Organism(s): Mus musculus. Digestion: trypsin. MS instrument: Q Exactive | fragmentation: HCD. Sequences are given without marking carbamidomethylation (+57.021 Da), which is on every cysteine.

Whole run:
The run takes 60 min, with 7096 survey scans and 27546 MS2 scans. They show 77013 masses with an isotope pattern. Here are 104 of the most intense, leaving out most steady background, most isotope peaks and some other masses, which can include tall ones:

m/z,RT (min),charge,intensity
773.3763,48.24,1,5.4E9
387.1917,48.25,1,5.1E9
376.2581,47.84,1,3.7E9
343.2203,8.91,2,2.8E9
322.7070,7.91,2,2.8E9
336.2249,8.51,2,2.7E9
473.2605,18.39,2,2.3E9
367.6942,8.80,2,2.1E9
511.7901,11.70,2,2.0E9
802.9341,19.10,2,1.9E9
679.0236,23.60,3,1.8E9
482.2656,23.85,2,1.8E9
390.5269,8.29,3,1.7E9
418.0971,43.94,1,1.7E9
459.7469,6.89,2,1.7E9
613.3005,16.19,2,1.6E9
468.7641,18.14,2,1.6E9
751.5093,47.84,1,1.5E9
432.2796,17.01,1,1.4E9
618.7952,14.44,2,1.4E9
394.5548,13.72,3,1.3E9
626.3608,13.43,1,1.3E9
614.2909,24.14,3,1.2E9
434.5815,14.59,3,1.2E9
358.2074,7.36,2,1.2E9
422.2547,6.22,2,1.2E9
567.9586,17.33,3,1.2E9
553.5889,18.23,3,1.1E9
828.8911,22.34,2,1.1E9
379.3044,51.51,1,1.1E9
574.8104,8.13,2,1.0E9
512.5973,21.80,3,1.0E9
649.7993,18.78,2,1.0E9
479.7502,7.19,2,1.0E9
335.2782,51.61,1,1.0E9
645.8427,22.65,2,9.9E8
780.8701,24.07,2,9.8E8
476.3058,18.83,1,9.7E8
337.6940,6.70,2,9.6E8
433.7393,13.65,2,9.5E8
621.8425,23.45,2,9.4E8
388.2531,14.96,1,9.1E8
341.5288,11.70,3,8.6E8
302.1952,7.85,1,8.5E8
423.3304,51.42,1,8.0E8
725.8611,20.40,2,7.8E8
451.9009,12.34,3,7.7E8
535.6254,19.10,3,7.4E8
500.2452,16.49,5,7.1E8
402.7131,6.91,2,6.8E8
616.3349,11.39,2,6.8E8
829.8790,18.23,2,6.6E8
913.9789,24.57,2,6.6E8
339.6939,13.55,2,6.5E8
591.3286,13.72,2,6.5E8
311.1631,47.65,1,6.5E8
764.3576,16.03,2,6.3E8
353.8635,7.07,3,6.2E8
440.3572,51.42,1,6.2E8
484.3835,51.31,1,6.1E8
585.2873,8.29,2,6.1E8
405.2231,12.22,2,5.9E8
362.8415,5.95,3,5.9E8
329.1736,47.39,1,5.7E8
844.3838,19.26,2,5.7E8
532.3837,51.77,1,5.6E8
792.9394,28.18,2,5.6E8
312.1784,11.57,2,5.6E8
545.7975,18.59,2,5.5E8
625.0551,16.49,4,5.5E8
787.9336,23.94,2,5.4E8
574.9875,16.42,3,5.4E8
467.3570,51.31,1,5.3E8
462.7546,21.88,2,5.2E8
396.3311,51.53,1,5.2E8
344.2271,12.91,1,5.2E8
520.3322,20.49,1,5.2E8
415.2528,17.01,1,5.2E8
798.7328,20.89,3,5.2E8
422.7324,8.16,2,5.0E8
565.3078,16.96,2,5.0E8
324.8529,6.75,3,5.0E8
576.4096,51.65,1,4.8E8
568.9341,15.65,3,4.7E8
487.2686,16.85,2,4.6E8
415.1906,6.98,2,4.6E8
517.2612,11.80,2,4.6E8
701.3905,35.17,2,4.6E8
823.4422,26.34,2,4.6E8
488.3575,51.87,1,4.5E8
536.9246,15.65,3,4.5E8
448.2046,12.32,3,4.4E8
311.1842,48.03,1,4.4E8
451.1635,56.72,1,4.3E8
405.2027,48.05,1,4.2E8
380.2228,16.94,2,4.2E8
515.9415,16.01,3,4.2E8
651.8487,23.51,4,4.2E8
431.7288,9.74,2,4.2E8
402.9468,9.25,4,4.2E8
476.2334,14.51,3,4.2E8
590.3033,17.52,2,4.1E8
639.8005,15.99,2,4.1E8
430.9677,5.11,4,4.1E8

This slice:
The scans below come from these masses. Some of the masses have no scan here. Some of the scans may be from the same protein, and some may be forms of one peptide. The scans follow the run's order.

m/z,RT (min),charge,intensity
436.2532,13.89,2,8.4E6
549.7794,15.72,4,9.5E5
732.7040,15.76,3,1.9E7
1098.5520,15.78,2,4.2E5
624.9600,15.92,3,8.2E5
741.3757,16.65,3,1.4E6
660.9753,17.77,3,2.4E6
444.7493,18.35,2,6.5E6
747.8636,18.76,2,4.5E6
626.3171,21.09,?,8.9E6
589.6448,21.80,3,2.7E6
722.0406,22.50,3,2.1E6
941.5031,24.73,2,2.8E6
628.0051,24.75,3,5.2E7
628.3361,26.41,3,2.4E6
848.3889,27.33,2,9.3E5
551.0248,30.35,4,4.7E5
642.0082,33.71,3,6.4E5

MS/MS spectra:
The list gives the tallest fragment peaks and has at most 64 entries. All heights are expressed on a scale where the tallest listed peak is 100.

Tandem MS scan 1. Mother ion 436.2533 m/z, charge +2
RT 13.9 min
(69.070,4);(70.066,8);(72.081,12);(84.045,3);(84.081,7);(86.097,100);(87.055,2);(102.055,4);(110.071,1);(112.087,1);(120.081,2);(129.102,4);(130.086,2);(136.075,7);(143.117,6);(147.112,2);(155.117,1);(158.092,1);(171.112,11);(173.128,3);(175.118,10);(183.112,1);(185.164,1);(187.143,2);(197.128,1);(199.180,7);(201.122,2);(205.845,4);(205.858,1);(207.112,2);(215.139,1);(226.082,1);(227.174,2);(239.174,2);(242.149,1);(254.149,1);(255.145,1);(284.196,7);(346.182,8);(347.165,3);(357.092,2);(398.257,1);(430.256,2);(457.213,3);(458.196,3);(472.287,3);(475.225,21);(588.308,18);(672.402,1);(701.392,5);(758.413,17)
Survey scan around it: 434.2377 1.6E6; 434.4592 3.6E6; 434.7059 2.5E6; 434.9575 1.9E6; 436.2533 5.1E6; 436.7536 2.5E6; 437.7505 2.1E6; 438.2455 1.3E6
What it could be:
1. IGLIQ[Deamidated]GNR [0.60]
2. IGLIQGN[Deamidated]R [0.40]
The doubt is over which residue is modified.
Source protein: ATP-dependent 6-phosphofructokinase, muscle type (Pfkm, P47857)
Fragment annotation (top candidate): 175.12: y1, 346.18: y3, 475.23: y4, 588.31: y5, 701.39: y6, 758.41: y7, 171.11: b2, 284.20: b3, 158.09: y1-NH3, 457.21: y4-H2O, 458.20: y4-NH3, 143.12: a2, 199.18: internal-LI-CO, 227.17: internal-LI, 86.10: imm(L/I), 87.06: imm(N), 112.09: imm(R-NH3)

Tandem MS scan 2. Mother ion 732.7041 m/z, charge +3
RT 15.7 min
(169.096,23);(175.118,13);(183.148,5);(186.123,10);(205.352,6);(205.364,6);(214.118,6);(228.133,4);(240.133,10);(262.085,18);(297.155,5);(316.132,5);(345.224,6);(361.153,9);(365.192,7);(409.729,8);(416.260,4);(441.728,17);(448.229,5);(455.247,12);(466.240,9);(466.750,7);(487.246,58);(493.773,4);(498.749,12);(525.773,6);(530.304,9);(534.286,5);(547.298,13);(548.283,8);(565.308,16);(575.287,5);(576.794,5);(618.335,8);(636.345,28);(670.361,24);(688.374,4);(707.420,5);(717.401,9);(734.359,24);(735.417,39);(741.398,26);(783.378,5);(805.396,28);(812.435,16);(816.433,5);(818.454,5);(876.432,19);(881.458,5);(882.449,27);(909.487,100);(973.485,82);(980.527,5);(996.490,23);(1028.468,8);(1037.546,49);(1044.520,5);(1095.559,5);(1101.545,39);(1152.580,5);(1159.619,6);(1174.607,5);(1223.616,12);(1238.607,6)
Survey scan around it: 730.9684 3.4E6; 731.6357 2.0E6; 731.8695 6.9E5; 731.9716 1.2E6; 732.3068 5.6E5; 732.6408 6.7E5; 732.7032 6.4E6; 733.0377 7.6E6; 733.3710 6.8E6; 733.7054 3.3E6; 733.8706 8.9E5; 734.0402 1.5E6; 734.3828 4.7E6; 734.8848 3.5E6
What it could be:
1. GGLHTVAVM[Oxidation]NVGAPAAGM[Oxidation]NAAVR [0.99]
Source protein: ATP-dependent 6-phosphofructokinase, muscle type (Pfkm, P47857)
Fragment annotation: 175.12: y1, 345.22: y3, 416.26: y4, 530.30: y5, 734.36: y7, 805.40: y8, 876.43: y9, 973.49: y10, 487.25: y10²⁺, 1044.52: y11, 1101.55: y12, 228.13: b3, 365.19: b4, 466.24: b5, 565.31: b6, 636.35: b7, 735.42: b8, 882.45: b9, 441.73: b9²⁺, 996.49: b10, 498.75: b10²⁺, 1095.56: b11, 548.28: b11²⁺, 1152.58: b12, 576.79: b12²⁺, 1223.62: b13, 670.36: y7-CH4SO, 741.40: y8-CH4SO, 812.44: y9-CH4SO, 909.49: y10-CH4SO, 455.25: y10-CH4SO²⁺, 980.53: y11-CH4SO, 1037.55: y12-CH4SO, 448.23: b5-H2O, 547.30: b6-H2O, 618.34: b7-H2O, 717.40: b8-H2O, 818.45: b9-CH4SO, 1159.62: b13-CH4SO, 707.42: a8, 169.10: internal-AP, 186.12: internal-NV-CO, 214.12: internal-NV, 240.13: internal-APA, 262.09: internal-M[Oxidation]N, 297.16: internal-GAPA, 361.15: internal-VM[Oxidation]N

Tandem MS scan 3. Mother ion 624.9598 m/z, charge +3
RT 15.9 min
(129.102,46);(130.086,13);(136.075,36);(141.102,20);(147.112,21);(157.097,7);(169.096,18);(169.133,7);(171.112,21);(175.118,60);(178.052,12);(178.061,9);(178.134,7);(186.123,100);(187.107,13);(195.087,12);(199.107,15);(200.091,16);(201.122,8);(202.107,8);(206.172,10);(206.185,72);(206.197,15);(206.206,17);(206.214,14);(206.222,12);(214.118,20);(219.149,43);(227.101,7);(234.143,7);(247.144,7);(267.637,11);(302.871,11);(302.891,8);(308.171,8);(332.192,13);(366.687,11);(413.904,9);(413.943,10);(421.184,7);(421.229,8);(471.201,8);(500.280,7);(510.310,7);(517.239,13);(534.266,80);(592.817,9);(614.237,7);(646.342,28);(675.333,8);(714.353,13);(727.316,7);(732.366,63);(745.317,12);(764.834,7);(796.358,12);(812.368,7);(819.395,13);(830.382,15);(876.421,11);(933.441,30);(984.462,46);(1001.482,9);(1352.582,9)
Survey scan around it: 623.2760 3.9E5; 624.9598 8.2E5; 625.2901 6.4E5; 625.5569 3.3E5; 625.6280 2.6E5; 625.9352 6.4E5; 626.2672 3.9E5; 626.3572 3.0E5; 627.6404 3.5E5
What it could be:
1. NVLGHM[Dioxidation]QQGGSPTPFDR [0.85]
2. something unlisted [0.15]
Source protein: ATP-dependent 6-phosphofructokinase, muscle type (Pfkm, P47857)
Fragment annotation: 175.12: y1, 534.27: y4, 267.64: y4²⁺, 732.37: y6, 366.69: y6²⁺, 819.40: y7, 876.42: y8, 933.44: y9, 1352.58: y12, 830.38: y15²⁺, 214.12: b2, 812.37: b7, 517.24: y4-NH3, 714.35: y6-H2O, 764.83: y14-H2O²⁺, 186.12: a2, 308.17: internal-LGH, 471.20: internal-LGHM[Dioxidation]

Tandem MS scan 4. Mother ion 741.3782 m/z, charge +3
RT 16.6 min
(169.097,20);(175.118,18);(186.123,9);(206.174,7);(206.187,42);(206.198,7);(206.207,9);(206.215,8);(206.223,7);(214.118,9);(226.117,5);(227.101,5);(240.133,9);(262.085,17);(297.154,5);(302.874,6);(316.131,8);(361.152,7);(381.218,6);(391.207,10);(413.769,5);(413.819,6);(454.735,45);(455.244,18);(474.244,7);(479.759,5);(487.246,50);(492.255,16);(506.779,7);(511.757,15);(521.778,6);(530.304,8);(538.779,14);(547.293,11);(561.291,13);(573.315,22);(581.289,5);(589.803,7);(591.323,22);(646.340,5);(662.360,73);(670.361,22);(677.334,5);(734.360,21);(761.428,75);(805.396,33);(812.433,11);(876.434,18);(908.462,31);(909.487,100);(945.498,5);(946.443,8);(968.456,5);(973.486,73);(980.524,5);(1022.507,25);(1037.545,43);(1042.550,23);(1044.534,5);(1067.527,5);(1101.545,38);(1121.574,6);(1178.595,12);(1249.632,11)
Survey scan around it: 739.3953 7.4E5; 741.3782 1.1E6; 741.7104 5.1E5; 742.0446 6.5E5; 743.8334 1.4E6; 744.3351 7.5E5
What it could be: unassigned

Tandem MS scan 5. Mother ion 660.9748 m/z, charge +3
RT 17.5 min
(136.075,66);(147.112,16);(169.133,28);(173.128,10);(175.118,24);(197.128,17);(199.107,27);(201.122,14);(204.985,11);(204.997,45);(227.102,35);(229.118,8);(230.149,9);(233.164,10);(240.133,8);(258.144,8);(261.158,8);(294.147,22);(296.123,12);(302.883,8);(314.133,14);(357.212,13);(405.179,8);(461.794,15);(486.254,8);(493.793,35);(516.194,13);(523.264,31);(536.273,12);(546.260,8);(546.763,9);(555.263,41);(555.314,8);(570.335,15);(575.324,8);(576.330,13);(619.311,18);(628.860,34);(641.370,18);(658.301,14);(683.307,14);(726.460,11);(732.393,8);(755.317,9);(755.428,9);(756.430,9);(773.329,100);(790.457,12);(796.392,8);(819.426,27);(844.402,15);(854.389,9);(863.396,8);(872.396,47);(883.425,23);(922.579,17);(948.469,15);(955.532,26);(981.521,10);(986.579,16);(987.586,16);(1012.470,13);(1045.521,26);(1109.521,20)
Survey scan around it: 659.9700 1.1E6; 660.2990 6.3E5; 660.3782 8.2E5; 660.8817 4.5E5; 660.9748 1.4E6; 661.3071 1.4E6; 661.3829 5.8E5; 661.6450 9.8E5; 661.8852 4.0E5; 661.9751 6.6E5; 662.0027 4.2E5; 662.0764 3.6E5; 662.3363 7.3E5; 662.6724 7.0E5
What it could be:
1. KEVEGDDVPESIM[Oxidation]LEM[Oxidation]K [0.99]
Source protein: Heterogeneous nuclear ribonucleoprotein U-like protein 2 (Hnrnpul2, Q00PI9)
Fragment annotation: 147.11: y1, 294.15: y2, 536.27: y4, 683.31: y5, 796.39: y6, 883.43: y7, 1012.47: y8, 1109.52: y9, 555.26: y9²⁺, 258.14: b2, 357.21: b3, 486.25: b4, 658.30: b6, 773.33: b7, 872.40: b8, 405.18: y3-H2O, 619.31: y5-CH4SO, 732.39: y6-CH4SO, 819.43: y7-CH4SO, 948.47: y8-CH4SO, 1045.52: y9-CH4SO, 523.26: y9-CH4SO²⁺, 546.26: y9-H2O²⁺, 240.13: b2-H2O, 755.32: b7-H2O, 854.39: b8-H2O, 230.15: a2, 844.40: a8, 296.12: internal-PES-H2O, 314.13: internal-PES, 546.76: y9-H2O²⁺ M+1

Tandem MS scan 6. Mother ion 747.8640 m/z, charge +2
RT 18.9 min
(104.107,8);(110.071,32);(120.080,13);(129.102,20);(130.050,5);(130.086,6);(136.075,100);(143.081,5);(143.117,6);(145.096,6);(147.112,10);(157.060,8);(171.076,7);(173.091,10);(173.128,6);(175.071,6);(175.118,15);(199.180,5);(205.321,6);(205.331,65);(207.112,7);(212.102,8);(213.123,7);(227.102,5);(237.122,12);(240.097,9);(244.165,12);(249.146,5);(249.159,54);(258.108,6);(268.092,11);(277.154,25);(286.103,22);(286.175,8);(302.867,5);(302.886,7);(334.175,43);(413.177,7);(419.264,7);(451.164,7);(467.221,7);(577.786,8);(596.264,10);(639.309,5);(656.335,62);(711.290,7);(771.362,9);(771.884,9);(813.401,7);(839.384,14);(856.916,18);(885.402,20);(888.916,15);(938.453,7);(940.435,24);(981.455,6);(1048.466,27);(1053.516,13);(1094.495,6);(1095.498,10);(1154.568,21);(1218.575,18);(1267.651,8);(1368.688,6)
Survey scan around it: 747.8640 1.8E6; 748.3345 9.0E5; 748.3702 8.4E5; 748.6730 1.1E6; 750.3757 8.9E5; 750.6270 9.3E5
What it could be:
1. YLGLYNDPNSNPK [0.99]
Source protein: Electrogenic aspartate/glutamate antiporter SLC25A12, mitochondrial (Slc25a12, Q8BH59)
Fragment annotation: 147.11: y1, 244.17: y2, 656.34: y6, 771.36: y7, 885.40: y8, 1048.47: y9, 1218.58: y11, 277.15: b2, 334.18: b3, 839.38: b7, 129.10: y1-H2O, 130.09: y1-NH3, 639.31: y6-NH3, 249.16: a2, 212.10: internal-PN, 413.18: internal-PNSN, 136.08: imm(Y)

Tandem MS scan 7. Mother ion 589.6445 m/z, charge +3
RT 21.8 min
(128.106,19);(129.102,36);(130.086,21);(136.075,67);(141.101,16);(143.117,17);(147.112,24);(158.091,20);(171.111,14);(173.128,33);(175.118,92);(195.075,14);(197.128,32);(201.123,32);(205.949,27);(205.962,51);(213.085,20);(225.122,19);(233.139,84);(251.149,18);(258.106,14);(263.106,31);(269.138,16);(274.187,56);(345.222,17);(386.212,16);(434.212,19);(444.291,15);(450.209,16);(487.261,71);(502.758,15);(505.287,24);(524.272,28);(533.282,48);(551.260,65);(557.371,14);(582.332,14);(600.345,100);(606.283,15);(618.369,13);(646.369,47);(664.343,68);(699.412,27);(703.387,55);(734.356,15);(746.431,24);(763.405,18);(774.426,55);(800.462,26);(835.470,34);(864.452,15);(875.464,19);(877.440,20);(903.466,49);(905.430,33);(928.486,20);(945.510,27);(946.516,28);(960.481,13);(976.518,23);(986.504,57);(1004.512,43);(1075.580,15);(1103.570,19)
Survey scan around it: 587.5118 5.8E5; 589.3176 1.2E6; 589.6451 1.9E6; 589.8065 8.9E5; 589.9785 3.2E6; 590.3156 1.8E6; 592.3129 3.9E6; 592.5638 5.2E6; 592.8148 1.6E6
What it could be:
1. RYNVLGAETVLTQM[Oxidation]R [0.99]
Source protein: Heterogeneous nuclear ribonucleoprotein U-like protein 2 (Hnrnpul2, Q00PI9)
Fragment annotation: 175.12: y1, 450.21: y3, 551.26: y4, 664.34: y5, 763.41: y6, 864.45: y7, 434.21: b3, 533.28: b4, 646.37: b5, 703.39: b6, 774.43: b7, 903.47: b8, 1004.51: b9, 502.76: b9²⁺, 1103.57: b10, 158.09: y1-NH3, 386.21: y3-CH4SO, 487.26: y4-CH4SO, 600.35: y5-CH4SO, 699.41: y6-CH4SO, 800.46: y7-CH4SO, 986.50: b9-H2O, 505.29: a4, 618.37: a5, 746.43: a7, 976.52: a9, 1075.58: a10, 258.11: internal-GAE, 136.08: imm(Y)

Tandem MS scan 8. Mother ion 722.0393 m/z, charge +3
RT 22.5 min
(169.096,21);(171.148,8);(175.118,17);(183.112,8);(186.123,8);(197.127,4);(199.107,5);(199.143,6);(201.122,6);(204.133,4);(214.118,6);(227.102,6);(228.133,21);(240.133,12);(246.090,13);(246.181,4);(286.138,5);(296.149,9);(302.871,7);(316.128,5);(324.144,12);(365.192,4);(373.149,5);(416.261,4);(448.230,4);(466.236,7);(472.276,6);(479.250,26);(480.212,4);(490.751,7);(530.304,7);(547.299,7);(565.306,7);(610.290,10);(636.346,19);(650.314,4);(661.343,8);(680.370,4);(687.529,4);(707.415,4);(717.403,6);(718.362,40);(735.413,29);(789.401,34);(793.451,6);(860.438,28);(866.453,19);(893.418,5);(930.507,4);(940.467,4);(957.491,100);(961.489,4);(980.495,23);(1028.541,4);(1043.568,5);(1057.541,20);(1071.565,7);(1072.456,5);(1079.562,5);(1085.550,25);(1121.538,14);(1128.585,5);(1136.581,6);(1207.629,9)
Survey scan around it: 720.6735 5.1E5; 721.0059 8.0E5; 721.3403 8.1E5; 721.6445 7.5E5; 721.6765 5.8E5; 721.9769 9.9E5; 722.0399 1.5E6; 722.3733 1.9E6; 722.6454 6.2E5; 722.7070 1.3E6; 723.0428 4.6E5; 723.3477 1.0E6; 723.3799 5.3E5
Against scan 2, the neutral mass is about 31.99 Da lighter. The peaks in common include that scan's b4, b5, b6, b7, b8, y1, y4 and y5.
What it could be:
1. GGLHTVAVMNVGAPAAGMNAAVR [0.99]
Source protein: ATP-dependent 6-phosphofructokinase, muscle type (Pfkm, P47857)
Fragment annotation: 175.12: y1, 416.26: y4, 530.30: y5, 661.34: y6, 718.36: y7, 789.40: y8, 860.44: y9, 957.49: y10, 479.25: y10²⁺, 1085.55: y12, 228.13: b3, 365.19: b4, 466.24: b5, 565.31: b6, 636.35: b7, 735.41: b8, 866.45: b9, 980.50: b10, 490.75: b10²⁺, 1079.56: b11, 1136.58: b12, 1207.63: b13, 940.47: y10-NH3, 448.23: b5-H2O, 547.30: b6-H2O, 717.40: b8-H2O, 707.42: a8, 169.10: internal-AP, 183.11: internal-TV-H2O, 186.12: internal-NV-CO, 201.12: internal-TV, 214.12: internal-NV, 240.13: internal-APA, 246.09: internal-MN

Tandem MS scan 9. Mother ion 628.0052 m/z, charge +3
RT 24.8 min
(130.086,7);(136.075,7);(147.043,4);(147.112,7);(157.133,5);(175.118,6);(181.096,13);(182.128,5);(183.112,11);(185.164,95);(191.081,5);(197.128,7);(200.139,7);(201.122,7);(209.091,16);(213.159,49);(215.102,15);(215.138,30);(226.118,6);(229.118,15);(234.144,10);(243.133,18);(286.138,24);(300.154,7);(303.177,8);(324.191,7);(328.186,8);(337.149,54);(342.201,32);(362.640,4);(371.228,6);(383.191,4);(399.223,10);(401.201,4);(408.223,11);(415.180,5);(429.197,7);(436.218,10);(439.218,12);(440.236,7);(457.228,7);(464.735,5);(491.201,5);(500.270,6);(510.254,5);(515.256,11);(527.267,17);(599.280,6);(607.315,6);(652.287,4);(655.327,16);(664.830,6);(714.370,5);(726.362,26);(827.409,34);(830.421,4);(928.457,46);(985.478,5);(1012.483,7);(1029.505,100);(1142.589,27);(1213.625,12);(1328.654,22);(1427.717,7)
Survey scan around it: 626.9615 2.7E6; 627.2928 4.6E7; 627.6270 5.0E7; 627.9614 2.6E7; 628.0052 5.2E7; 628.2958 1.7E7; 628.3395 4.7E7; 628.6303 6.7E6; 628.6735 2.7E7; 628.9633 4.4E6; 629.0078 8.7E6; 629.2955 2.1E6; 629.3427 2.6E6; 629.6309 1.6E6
What it could be:
1. IVEIVDAITTTAQSHQR [0.99]
Source protein: ATP-dependent 6-phosphofructokinase, muscle type (Pfkm, P47857)
Fragment annotation: 175.12: y1, 303.18: y2, 440.24: y3, 527.27: y4, 655.33: y5, 726.36: y6, 827.41: y7, 928.46: y8, 464.74: y8²⁺, 1029.51: y9, 515.26: y9²⁺, 1142.59: y10, 1213.63: y11, 607.32: y11²⁺, 1328.65: y12, 664.83: y12²⁺, 1427.72: y13, 714.37: y13²⁺, 213.16: b2, 342.20: b3, 1012.48: y9-NH3, 324.19: b3-H2O, 185.16: a2, 197.13: internal-IT-H2O, 201.12: internal-VE-CO, 215.10: internal-VD, 215.14: internal-IT, 229.12: internal-VE, 243.13: internal-EI, 286.14: internal-VDA, 300.15: internal-DAI, 328.19: internal-IVD, 399.22: internal-IVDA, 401.20: internal-DAIT, 457.23: internal-EIVD

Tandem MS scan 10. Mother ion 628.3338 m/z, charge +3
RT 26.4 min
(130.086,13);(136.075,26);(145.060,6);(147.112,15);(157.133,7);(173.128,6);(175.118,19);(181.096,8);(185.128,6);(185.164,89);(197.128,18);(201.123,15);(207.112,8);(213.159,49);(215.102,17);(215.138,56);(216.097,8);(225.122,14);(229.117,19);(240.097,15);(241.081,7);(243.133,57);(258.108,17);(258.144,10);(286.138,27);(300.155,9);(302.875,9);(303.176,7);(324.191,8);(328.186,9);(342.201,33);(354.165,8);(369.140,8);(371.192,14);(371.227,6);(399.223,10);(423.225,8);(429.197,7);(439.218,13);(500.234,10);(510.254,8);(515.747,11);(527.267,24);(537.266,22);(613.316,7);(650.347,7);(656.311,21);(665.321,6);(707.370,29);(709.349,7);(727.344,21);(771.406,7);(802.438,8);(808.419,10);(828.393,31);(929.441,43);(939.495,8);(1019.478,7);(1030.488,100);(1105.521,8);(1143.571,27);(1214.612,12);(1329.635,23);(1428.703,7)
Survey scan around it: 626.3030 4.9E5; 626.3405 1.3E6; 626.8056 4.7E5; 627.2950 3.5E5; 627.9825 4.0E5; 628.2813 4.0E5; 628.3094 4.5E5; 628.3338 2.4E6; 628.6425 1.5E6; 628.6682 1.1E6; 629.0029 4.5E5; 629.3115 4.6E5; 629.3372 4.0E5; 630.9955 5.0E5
Relative to scan 9, the neutral mass is about 0.99 Da heavier. Shared peaks include scan 9's b2, b3, y1, y2 and y4. Shifted by that mass: scan 9's y5 to 656.31, y6 to 727.34, y7 to 828.39, y8 to 929.44, y9 to 1030.49.
What it could be:
1. IVEIVDAITTTAQ[Deamidated]SHQR [0.99]
Source protein: ATP-dependent 6-phosphofructokinase, muscle type (Pfkm, P47857)
Fragment annotation: 175.12: y1, 303.18: y2, 527.27: y4, 656.31: y5, 727.34: y6, 828.39: y7, 929.44: y8, 1030.49: y9, 515.75: y9²⁺, 1143.57: y10, 1214.61: y11, 1329.64: y12, 665.32: y12²⁺, 1428.70: y13, 213.16: b2, 342.20: b3, 324.19: b3-H2O, 185.16: a2, 157.13: internal-AI-CO, 185.13: internal-AI, 197.13: internal-IT-H2O, 201.12: internal-VE-CO, 215.10: internal-VD, 215.14: internal-IT, 225.12: internal-EI-H2O, 229.12: internal-VE, 243.13: internal-EI, 286.14: internal-VDA, 300.16: internal-DAI, 328.19: internal-IVD, 399.22: internal-IVDA

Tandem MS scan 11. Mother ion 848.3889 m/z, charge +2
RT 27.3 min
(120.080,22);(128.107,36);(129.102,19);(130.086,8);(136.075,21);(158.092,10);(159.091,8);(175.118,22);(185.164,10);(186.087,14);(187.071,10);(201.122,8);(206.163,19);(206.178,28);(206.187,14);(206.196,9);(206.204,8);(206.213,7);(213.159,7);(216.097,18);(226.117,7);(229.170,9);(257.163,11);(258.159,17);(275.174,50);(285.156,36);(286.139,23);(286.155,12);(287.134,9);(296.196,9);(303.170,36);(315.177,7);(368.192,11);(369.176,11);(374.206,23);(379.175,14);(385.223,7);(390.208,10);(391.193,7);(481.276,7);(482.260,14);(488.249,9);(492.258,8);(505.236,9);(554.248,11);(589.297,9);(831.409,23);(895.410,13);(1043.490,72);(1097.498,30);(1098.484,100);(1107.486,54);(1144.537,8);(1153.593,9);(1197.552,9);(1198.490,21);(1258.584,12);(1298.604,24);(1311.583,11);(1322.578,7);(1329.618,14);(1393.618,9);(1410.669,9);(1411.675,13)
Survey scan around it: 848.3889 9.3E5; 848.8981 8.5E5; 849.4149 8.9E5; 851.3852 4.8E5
What it could be:
1. [Acetyl]-IFANTPDSGCVLGM[Oxidation]R [0.85]
2. something unlisted [0.15]
Source protein: ATP-dependent 6-phosphofructokinase, muscle type (Pfkm, P47857)
Fragment annotation: 175.12: y1, 379.18: y3, 492.26: y4, 895.41: y8, 1107.49: y10, 554.25: y10²⁺, 1322.58: y12, 1393.62: y13, 303.17: b2, 374.21: b3, 488.25: b4, 589.30: b5, 158.09: y1-NH3, 315.18: y3-CH4SO, 831.41: y8-CH4SO, 1043.49: y10-CH4SO, 1144.54: y11-CH4SO, 1258.58: y12-CH4SO, 1329.62: y13-CH4SO, 285.16: b2-H2O, 128.11: a1, 275.17: a2, 287.13: internal-ANT, 120.08: imm(F)

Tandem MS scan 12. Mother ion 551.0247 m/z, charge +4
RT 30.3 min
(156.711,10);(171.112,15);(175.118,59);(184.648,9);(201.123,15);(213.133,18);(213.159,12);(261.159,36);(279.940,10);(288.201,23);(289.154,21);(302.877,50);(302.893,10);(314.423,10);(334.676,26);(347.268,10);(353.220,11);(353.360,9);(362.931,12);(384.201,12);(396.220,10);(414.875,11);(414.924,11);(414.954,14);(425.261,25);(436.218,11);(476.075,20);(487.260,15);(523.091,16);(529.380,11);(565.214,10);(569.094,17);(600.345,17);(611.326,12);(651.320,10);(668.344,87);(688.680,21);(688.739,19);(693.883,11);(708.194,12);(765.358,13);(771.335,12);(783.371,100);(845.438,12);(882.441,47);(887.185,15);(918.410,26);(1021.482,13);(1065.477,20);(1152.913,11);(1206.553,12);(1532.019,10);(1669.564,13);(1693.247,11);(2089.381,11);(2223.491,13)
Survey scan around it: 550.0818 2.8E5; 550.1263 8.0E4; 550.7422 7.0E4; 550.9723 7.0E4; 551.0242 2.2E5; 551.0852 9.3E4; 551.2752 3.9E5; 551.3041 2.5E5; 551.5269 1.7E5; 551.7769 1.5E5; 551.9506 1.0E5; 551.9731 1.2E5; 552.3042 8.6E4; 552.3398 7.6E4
What it could be:
1. [Acetyl]-VFFVHEGYQGLVDGGEHIR [0.85]
2. something unlisted [0.15]
Source protein: ATP-dependent 6-phosphofructokinase, muscle type (Pfkm, P47857)
Fragment annotation: 175.12: y1, 288.20: y2, 425.26: y3, 213.13: y3²⁺, 611.33: y5, 668.34: y6, 334.68: y6²⁺, 783.37: y7, 882.44: y8, 765.36: y14²⁺, 289.15: b2, 436.22: b3, 1021.48: b8, 1206.55: b10, 651.32: y6-NH3, 261.16: a2, 171.11: internal-GL, 213.16: internal-LV, 384.20: internal-FVH

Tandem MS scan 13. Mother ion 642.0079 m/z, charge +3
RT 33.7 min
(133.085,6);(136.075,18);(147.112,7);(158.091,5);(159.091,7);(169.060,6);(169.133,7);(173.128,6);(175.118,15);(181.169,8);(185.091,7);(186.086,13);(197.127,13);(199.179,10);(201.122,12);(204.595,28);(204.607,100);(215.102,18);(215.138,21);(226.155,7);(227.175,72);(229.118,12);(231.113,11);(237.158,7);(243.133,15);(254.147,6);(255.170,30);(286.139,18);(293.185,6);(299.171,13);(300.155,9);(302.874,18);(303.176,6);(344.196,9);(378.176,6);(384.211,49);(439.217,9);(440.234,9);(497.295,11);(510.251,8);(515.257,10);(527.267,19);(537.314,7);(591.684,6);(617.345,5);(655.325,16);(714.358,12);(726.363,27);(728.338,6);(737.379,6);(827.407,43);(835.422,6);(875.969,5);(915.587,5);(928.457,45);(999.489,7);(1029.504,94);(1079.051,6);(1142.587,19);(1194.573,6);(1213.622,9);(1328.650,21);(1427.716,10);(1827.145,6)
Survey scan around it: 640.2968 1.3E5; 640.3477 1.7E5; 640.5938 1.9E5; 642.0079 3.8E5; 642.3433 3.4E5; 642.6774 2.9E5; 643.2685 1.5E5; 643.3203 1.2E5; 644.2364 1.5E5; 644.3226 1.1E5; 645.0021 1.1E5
Relative to scan 9, the neutral mass is about 42.01 Da heavier. The peaks in common include scan 9's y8, y9, y9²⁺, y10, y11, y12, y13 and y13²⁺. Moved by the same mass: scan 9's b2 to 255.17, b3 to 384.21.
What it could be:
1. [Acetyl]-IVEIVDAITTTAQSHQR [0.80]
2. something unlisted [0.20]
Source protein: ATP-dependent 6-phosphofructokinase, muscle type (Pfkm, P47857), if the peptide is right
Fragment annotation: 175.12: y1, 303.18: y2, 440.23: y3, 527.27: y4, 655.33: y5, 726.36: y6, 827.41: y7, 928.46: y8, 1029.50: y9, 515.26: y9²⁺, 1142.59: y10, 1213.62: y11, 1328.65: y12, 1427.72: y13, 714.36: y13²⁺, 835.42: y15²⁺, 255.17: b2, 384.21: b3, 497.30: b4, 158.09: y1-NH3, 237.16: b2-H2O, 227.18: a2, 197.13: internal-IT-H2O, 201.12: internal-VE-CO, 215.10: internal-VD, 215.14: internal-IT, 229.12: internal-VE, 243.13: internal-EI, 286.14: internal-VDA, 300.16: internal-DAI

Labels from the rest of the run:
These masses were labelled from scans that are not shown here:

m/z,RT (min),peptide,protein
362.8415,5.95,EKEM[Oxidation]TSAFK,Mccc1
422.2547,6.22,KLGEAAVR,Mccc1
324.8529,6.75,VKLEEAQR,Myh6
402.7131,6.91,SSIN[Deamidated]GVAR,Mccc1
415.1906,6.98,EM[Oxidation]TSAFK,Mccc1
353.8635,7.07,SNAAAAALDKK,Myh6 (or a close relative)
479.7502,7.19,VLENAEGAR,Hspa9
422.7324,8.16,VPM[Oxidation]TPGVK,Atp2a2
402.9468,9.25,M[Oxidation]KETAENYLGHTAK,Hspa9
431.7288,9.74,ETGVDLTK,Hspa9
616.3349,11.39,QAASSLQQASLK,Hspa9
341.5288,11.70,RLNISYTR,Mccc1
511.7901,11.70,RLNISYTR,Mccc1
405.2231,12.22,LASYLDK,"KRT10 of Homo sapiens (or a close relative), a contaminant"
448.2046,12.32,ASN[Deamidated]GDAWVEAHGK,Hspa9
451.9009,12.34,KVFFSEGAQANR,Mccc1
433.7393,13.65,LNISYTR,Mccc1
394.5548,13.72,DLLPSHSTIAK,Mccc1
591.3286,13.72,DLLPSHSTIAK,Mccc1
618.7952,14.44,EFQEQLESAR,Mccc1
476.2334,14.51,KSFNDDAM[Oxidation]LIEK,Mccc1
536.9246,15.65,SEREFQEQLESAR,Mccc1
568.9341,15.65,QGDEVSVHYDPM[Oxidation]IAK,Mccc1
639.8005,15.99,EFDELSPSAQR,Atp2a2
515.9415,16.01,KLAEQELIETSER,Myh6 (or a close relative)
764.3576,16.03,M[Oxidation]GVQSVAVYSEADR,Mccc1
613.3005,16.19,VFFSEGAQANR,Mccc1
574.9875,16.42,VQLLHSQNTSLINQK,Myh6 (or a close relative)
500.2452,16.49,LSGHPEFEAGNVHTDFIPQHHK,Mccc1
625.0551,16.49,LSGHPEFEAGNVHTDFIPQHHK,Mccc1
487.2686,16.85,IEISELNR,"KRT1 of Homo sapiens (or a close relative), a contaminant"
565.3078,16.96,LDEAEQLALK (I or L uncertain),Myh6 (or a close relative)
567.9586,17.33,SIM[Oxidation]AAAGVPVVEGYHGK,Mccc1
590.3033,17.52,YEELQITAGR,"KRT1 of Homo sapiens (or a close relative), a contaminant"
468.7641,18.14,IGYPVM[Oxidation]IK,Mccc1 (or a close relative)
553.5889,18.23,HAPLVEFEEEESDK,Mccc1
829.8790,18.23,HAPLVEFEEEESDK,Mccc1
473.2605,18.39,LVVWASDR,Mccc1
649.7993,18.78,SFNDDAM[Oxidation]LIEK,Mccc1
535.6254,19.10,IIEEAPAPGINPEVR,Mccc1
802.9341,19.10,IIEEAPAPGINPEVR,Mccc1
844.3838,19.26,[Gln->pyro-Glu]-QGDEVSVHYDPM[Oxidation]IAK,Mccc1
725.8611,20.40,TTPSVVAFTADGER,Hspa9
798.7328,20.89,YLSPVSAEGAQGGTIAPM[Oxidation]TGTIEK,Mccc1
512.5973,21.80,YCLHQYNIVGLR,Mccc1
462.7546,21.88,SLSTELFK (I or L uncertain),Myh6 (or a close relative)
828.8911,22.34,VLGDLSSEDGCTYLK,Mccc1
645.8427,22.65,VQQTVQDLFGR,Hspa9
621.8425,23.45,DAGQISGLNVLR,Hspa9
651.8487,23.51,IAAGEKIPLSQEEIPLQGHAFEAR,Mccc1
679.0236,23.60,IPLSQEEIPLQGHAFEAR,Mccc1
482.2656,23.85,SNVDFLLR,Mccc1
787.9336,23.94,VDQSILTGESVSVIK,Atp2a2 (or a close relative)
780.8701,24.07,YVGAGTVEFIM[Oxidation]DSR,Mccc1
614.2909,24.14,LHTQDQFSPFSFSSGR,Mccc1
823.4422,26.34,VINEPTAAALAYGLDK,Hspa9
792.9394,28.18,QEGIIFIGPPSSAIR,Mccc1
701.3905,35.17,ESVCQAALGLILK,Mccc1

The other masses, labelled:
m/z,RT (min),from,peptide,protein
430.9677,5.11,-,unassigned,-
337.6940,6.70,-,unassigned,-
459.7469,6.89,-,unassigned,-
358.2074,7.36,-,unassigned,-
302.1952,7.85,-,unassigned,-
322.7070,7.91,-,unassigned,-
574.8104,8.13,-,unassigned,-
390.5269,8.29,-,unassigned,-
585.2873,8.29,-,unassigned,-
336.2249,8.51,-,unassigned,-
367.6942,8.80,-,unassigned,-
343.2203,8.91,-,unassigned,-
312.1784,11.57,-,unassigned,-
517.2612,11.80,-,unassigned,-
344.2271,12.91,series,"probably a PEG-type polymer or detergent, one of a series with steps of C2H4O",-
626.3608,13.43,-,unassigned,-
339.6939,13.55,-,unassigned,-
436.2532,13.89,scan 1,IGLIQ[Deamidated]GNR (site uncertain),Pfkm
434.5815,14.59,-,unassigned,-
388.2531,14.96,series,"probably a PEG-type polymer or detergent, one of a series with steps of C2H4O",-
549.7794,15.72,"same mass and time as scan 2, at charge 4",GGLHTVAVM[Oxidation]NVGAPAAGM[Oxidation]NAAVR,Pfkm
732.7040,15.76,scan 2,GGLHTVAVM[Oxidation]NVGAPAAGM[Oxidation]NAAVR,Pfkm
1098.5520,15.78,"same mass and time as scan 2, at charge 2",GGLHTVAVM[Oxidation]NVGAPAAGM[Oxidation]NAAVR,Pfkm
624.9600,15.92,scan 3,NVLGHM[Dioxidation]QQGGSPTPFDR,Pfkm
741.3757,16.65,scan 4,unassigned,-
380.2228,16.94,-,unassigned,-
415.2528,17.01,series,"probably a PEG-type polymer or detergent, one of a series with steps of C2H4O",-
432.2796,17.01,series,"probably a PEG-type polymer or detergent, one of a series with steps of C2H4O",-
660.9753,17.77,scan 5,KEVEGDDVPESIM[Oxidation]LEM[Oxidation]K,Hnrnpul2
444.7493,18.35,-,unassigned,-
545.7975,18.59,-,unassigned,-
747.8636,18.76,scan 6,YLGLYNDPNSNPK,Slc25a12
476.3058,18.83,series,"probably a PEG-type polymer or detergent, one of a series with steps of C2H4O",-
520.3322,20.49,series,"probably a PEG-type polymer or detergent, one of a series with steps of C2H4O",-
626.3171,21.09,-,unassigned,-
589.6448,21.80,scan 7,RYNVLGAETVLTQM[Oxidation]R,Hnrnpul2
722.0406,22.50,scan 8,GGLHTVAVMNVGAPAAGMNAAVR,Pfkm
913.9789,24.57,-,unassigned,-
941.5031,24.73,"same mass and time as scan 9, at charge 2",IVEIVDAITTTAQSHQR,Pfkm
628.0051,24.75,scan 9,IVEIVDAITTTAQSHQR,Pfkm
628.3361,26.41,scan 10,IVEIVDAITTTAQ[Deamidated]SHQR,Pfkm
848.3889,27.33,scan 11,[Acetyl]-IFANTPDSGCVLGM[Oxidation]R,Pfkm
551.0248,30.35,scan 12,[Acetyl]-VFFVHEGYQGLVDGGEHIR,Pfkm
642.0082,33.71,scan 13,[Acetyl]-IVEIVDAITTTAQSHQR (uncertain),"Pfkm, if the peptide is right"
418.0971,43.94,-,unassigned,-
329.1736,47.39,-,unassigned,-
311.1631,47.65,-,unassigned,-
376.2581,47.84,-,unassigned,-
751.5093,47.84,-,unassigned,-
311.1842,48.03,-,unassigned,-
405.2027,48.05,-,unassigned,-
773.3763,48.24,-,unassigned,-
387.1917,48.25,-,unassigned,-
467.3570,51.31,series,"probably a PEG-type polymer or detergent, one of a series with steps of C2H4O",-
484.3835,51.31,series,"probably a PEG-type polymer or detergent, one of a series with steps of C2H4O",-
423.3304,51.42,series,"probably a PEG-type polymer or detergent, one of a series with steps of C2H4O",-
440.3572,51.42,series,"probably a PEG-type polymer or detergent, one of a series with steps of C2H4O",-
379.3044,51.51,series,"probably a PEG-type polymer or detergent, one of a series with steps of C2H4O",-
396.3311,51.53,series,"probably a PEG-type polymer or detergent, one of a series with steps of C2H4O",-
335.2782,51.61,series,"probably a PEG-type polymer or detergent, one of a series with steps of C2H4O",-
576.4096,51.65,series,"probably a PEG-type polymer or detergent, one of a series with steps of C2H4O",-
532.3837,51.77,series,"probably a PEG-type polymer or detergent, one of a series with steps of C2H4O",-
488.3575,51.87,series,"probably a PEG-type polymer or detergent, one of a series with steps of C2H4O",-
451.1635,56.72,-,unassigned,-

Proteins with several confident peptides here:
- Scans 1, 2, 3, 8, 9, 10, 11 and 12: 6 peptides of ATP-dependent 6-phosphofructokinase, muscle type (Pfkm, P47857). These scans cover residues 48-66, 185-201, 398-420, 425-432, 657-673 and 700-714 of its 780 residues. Scan 13 may belong here too.
- Scans 5 and 7: 2 peptides of Heterogeneous nuclear ribonucleoprotein U-like protein 2 (Hnrnpul2, Q00PI9). These scans cover residues 478-492 and 575-591 of its 745 residues.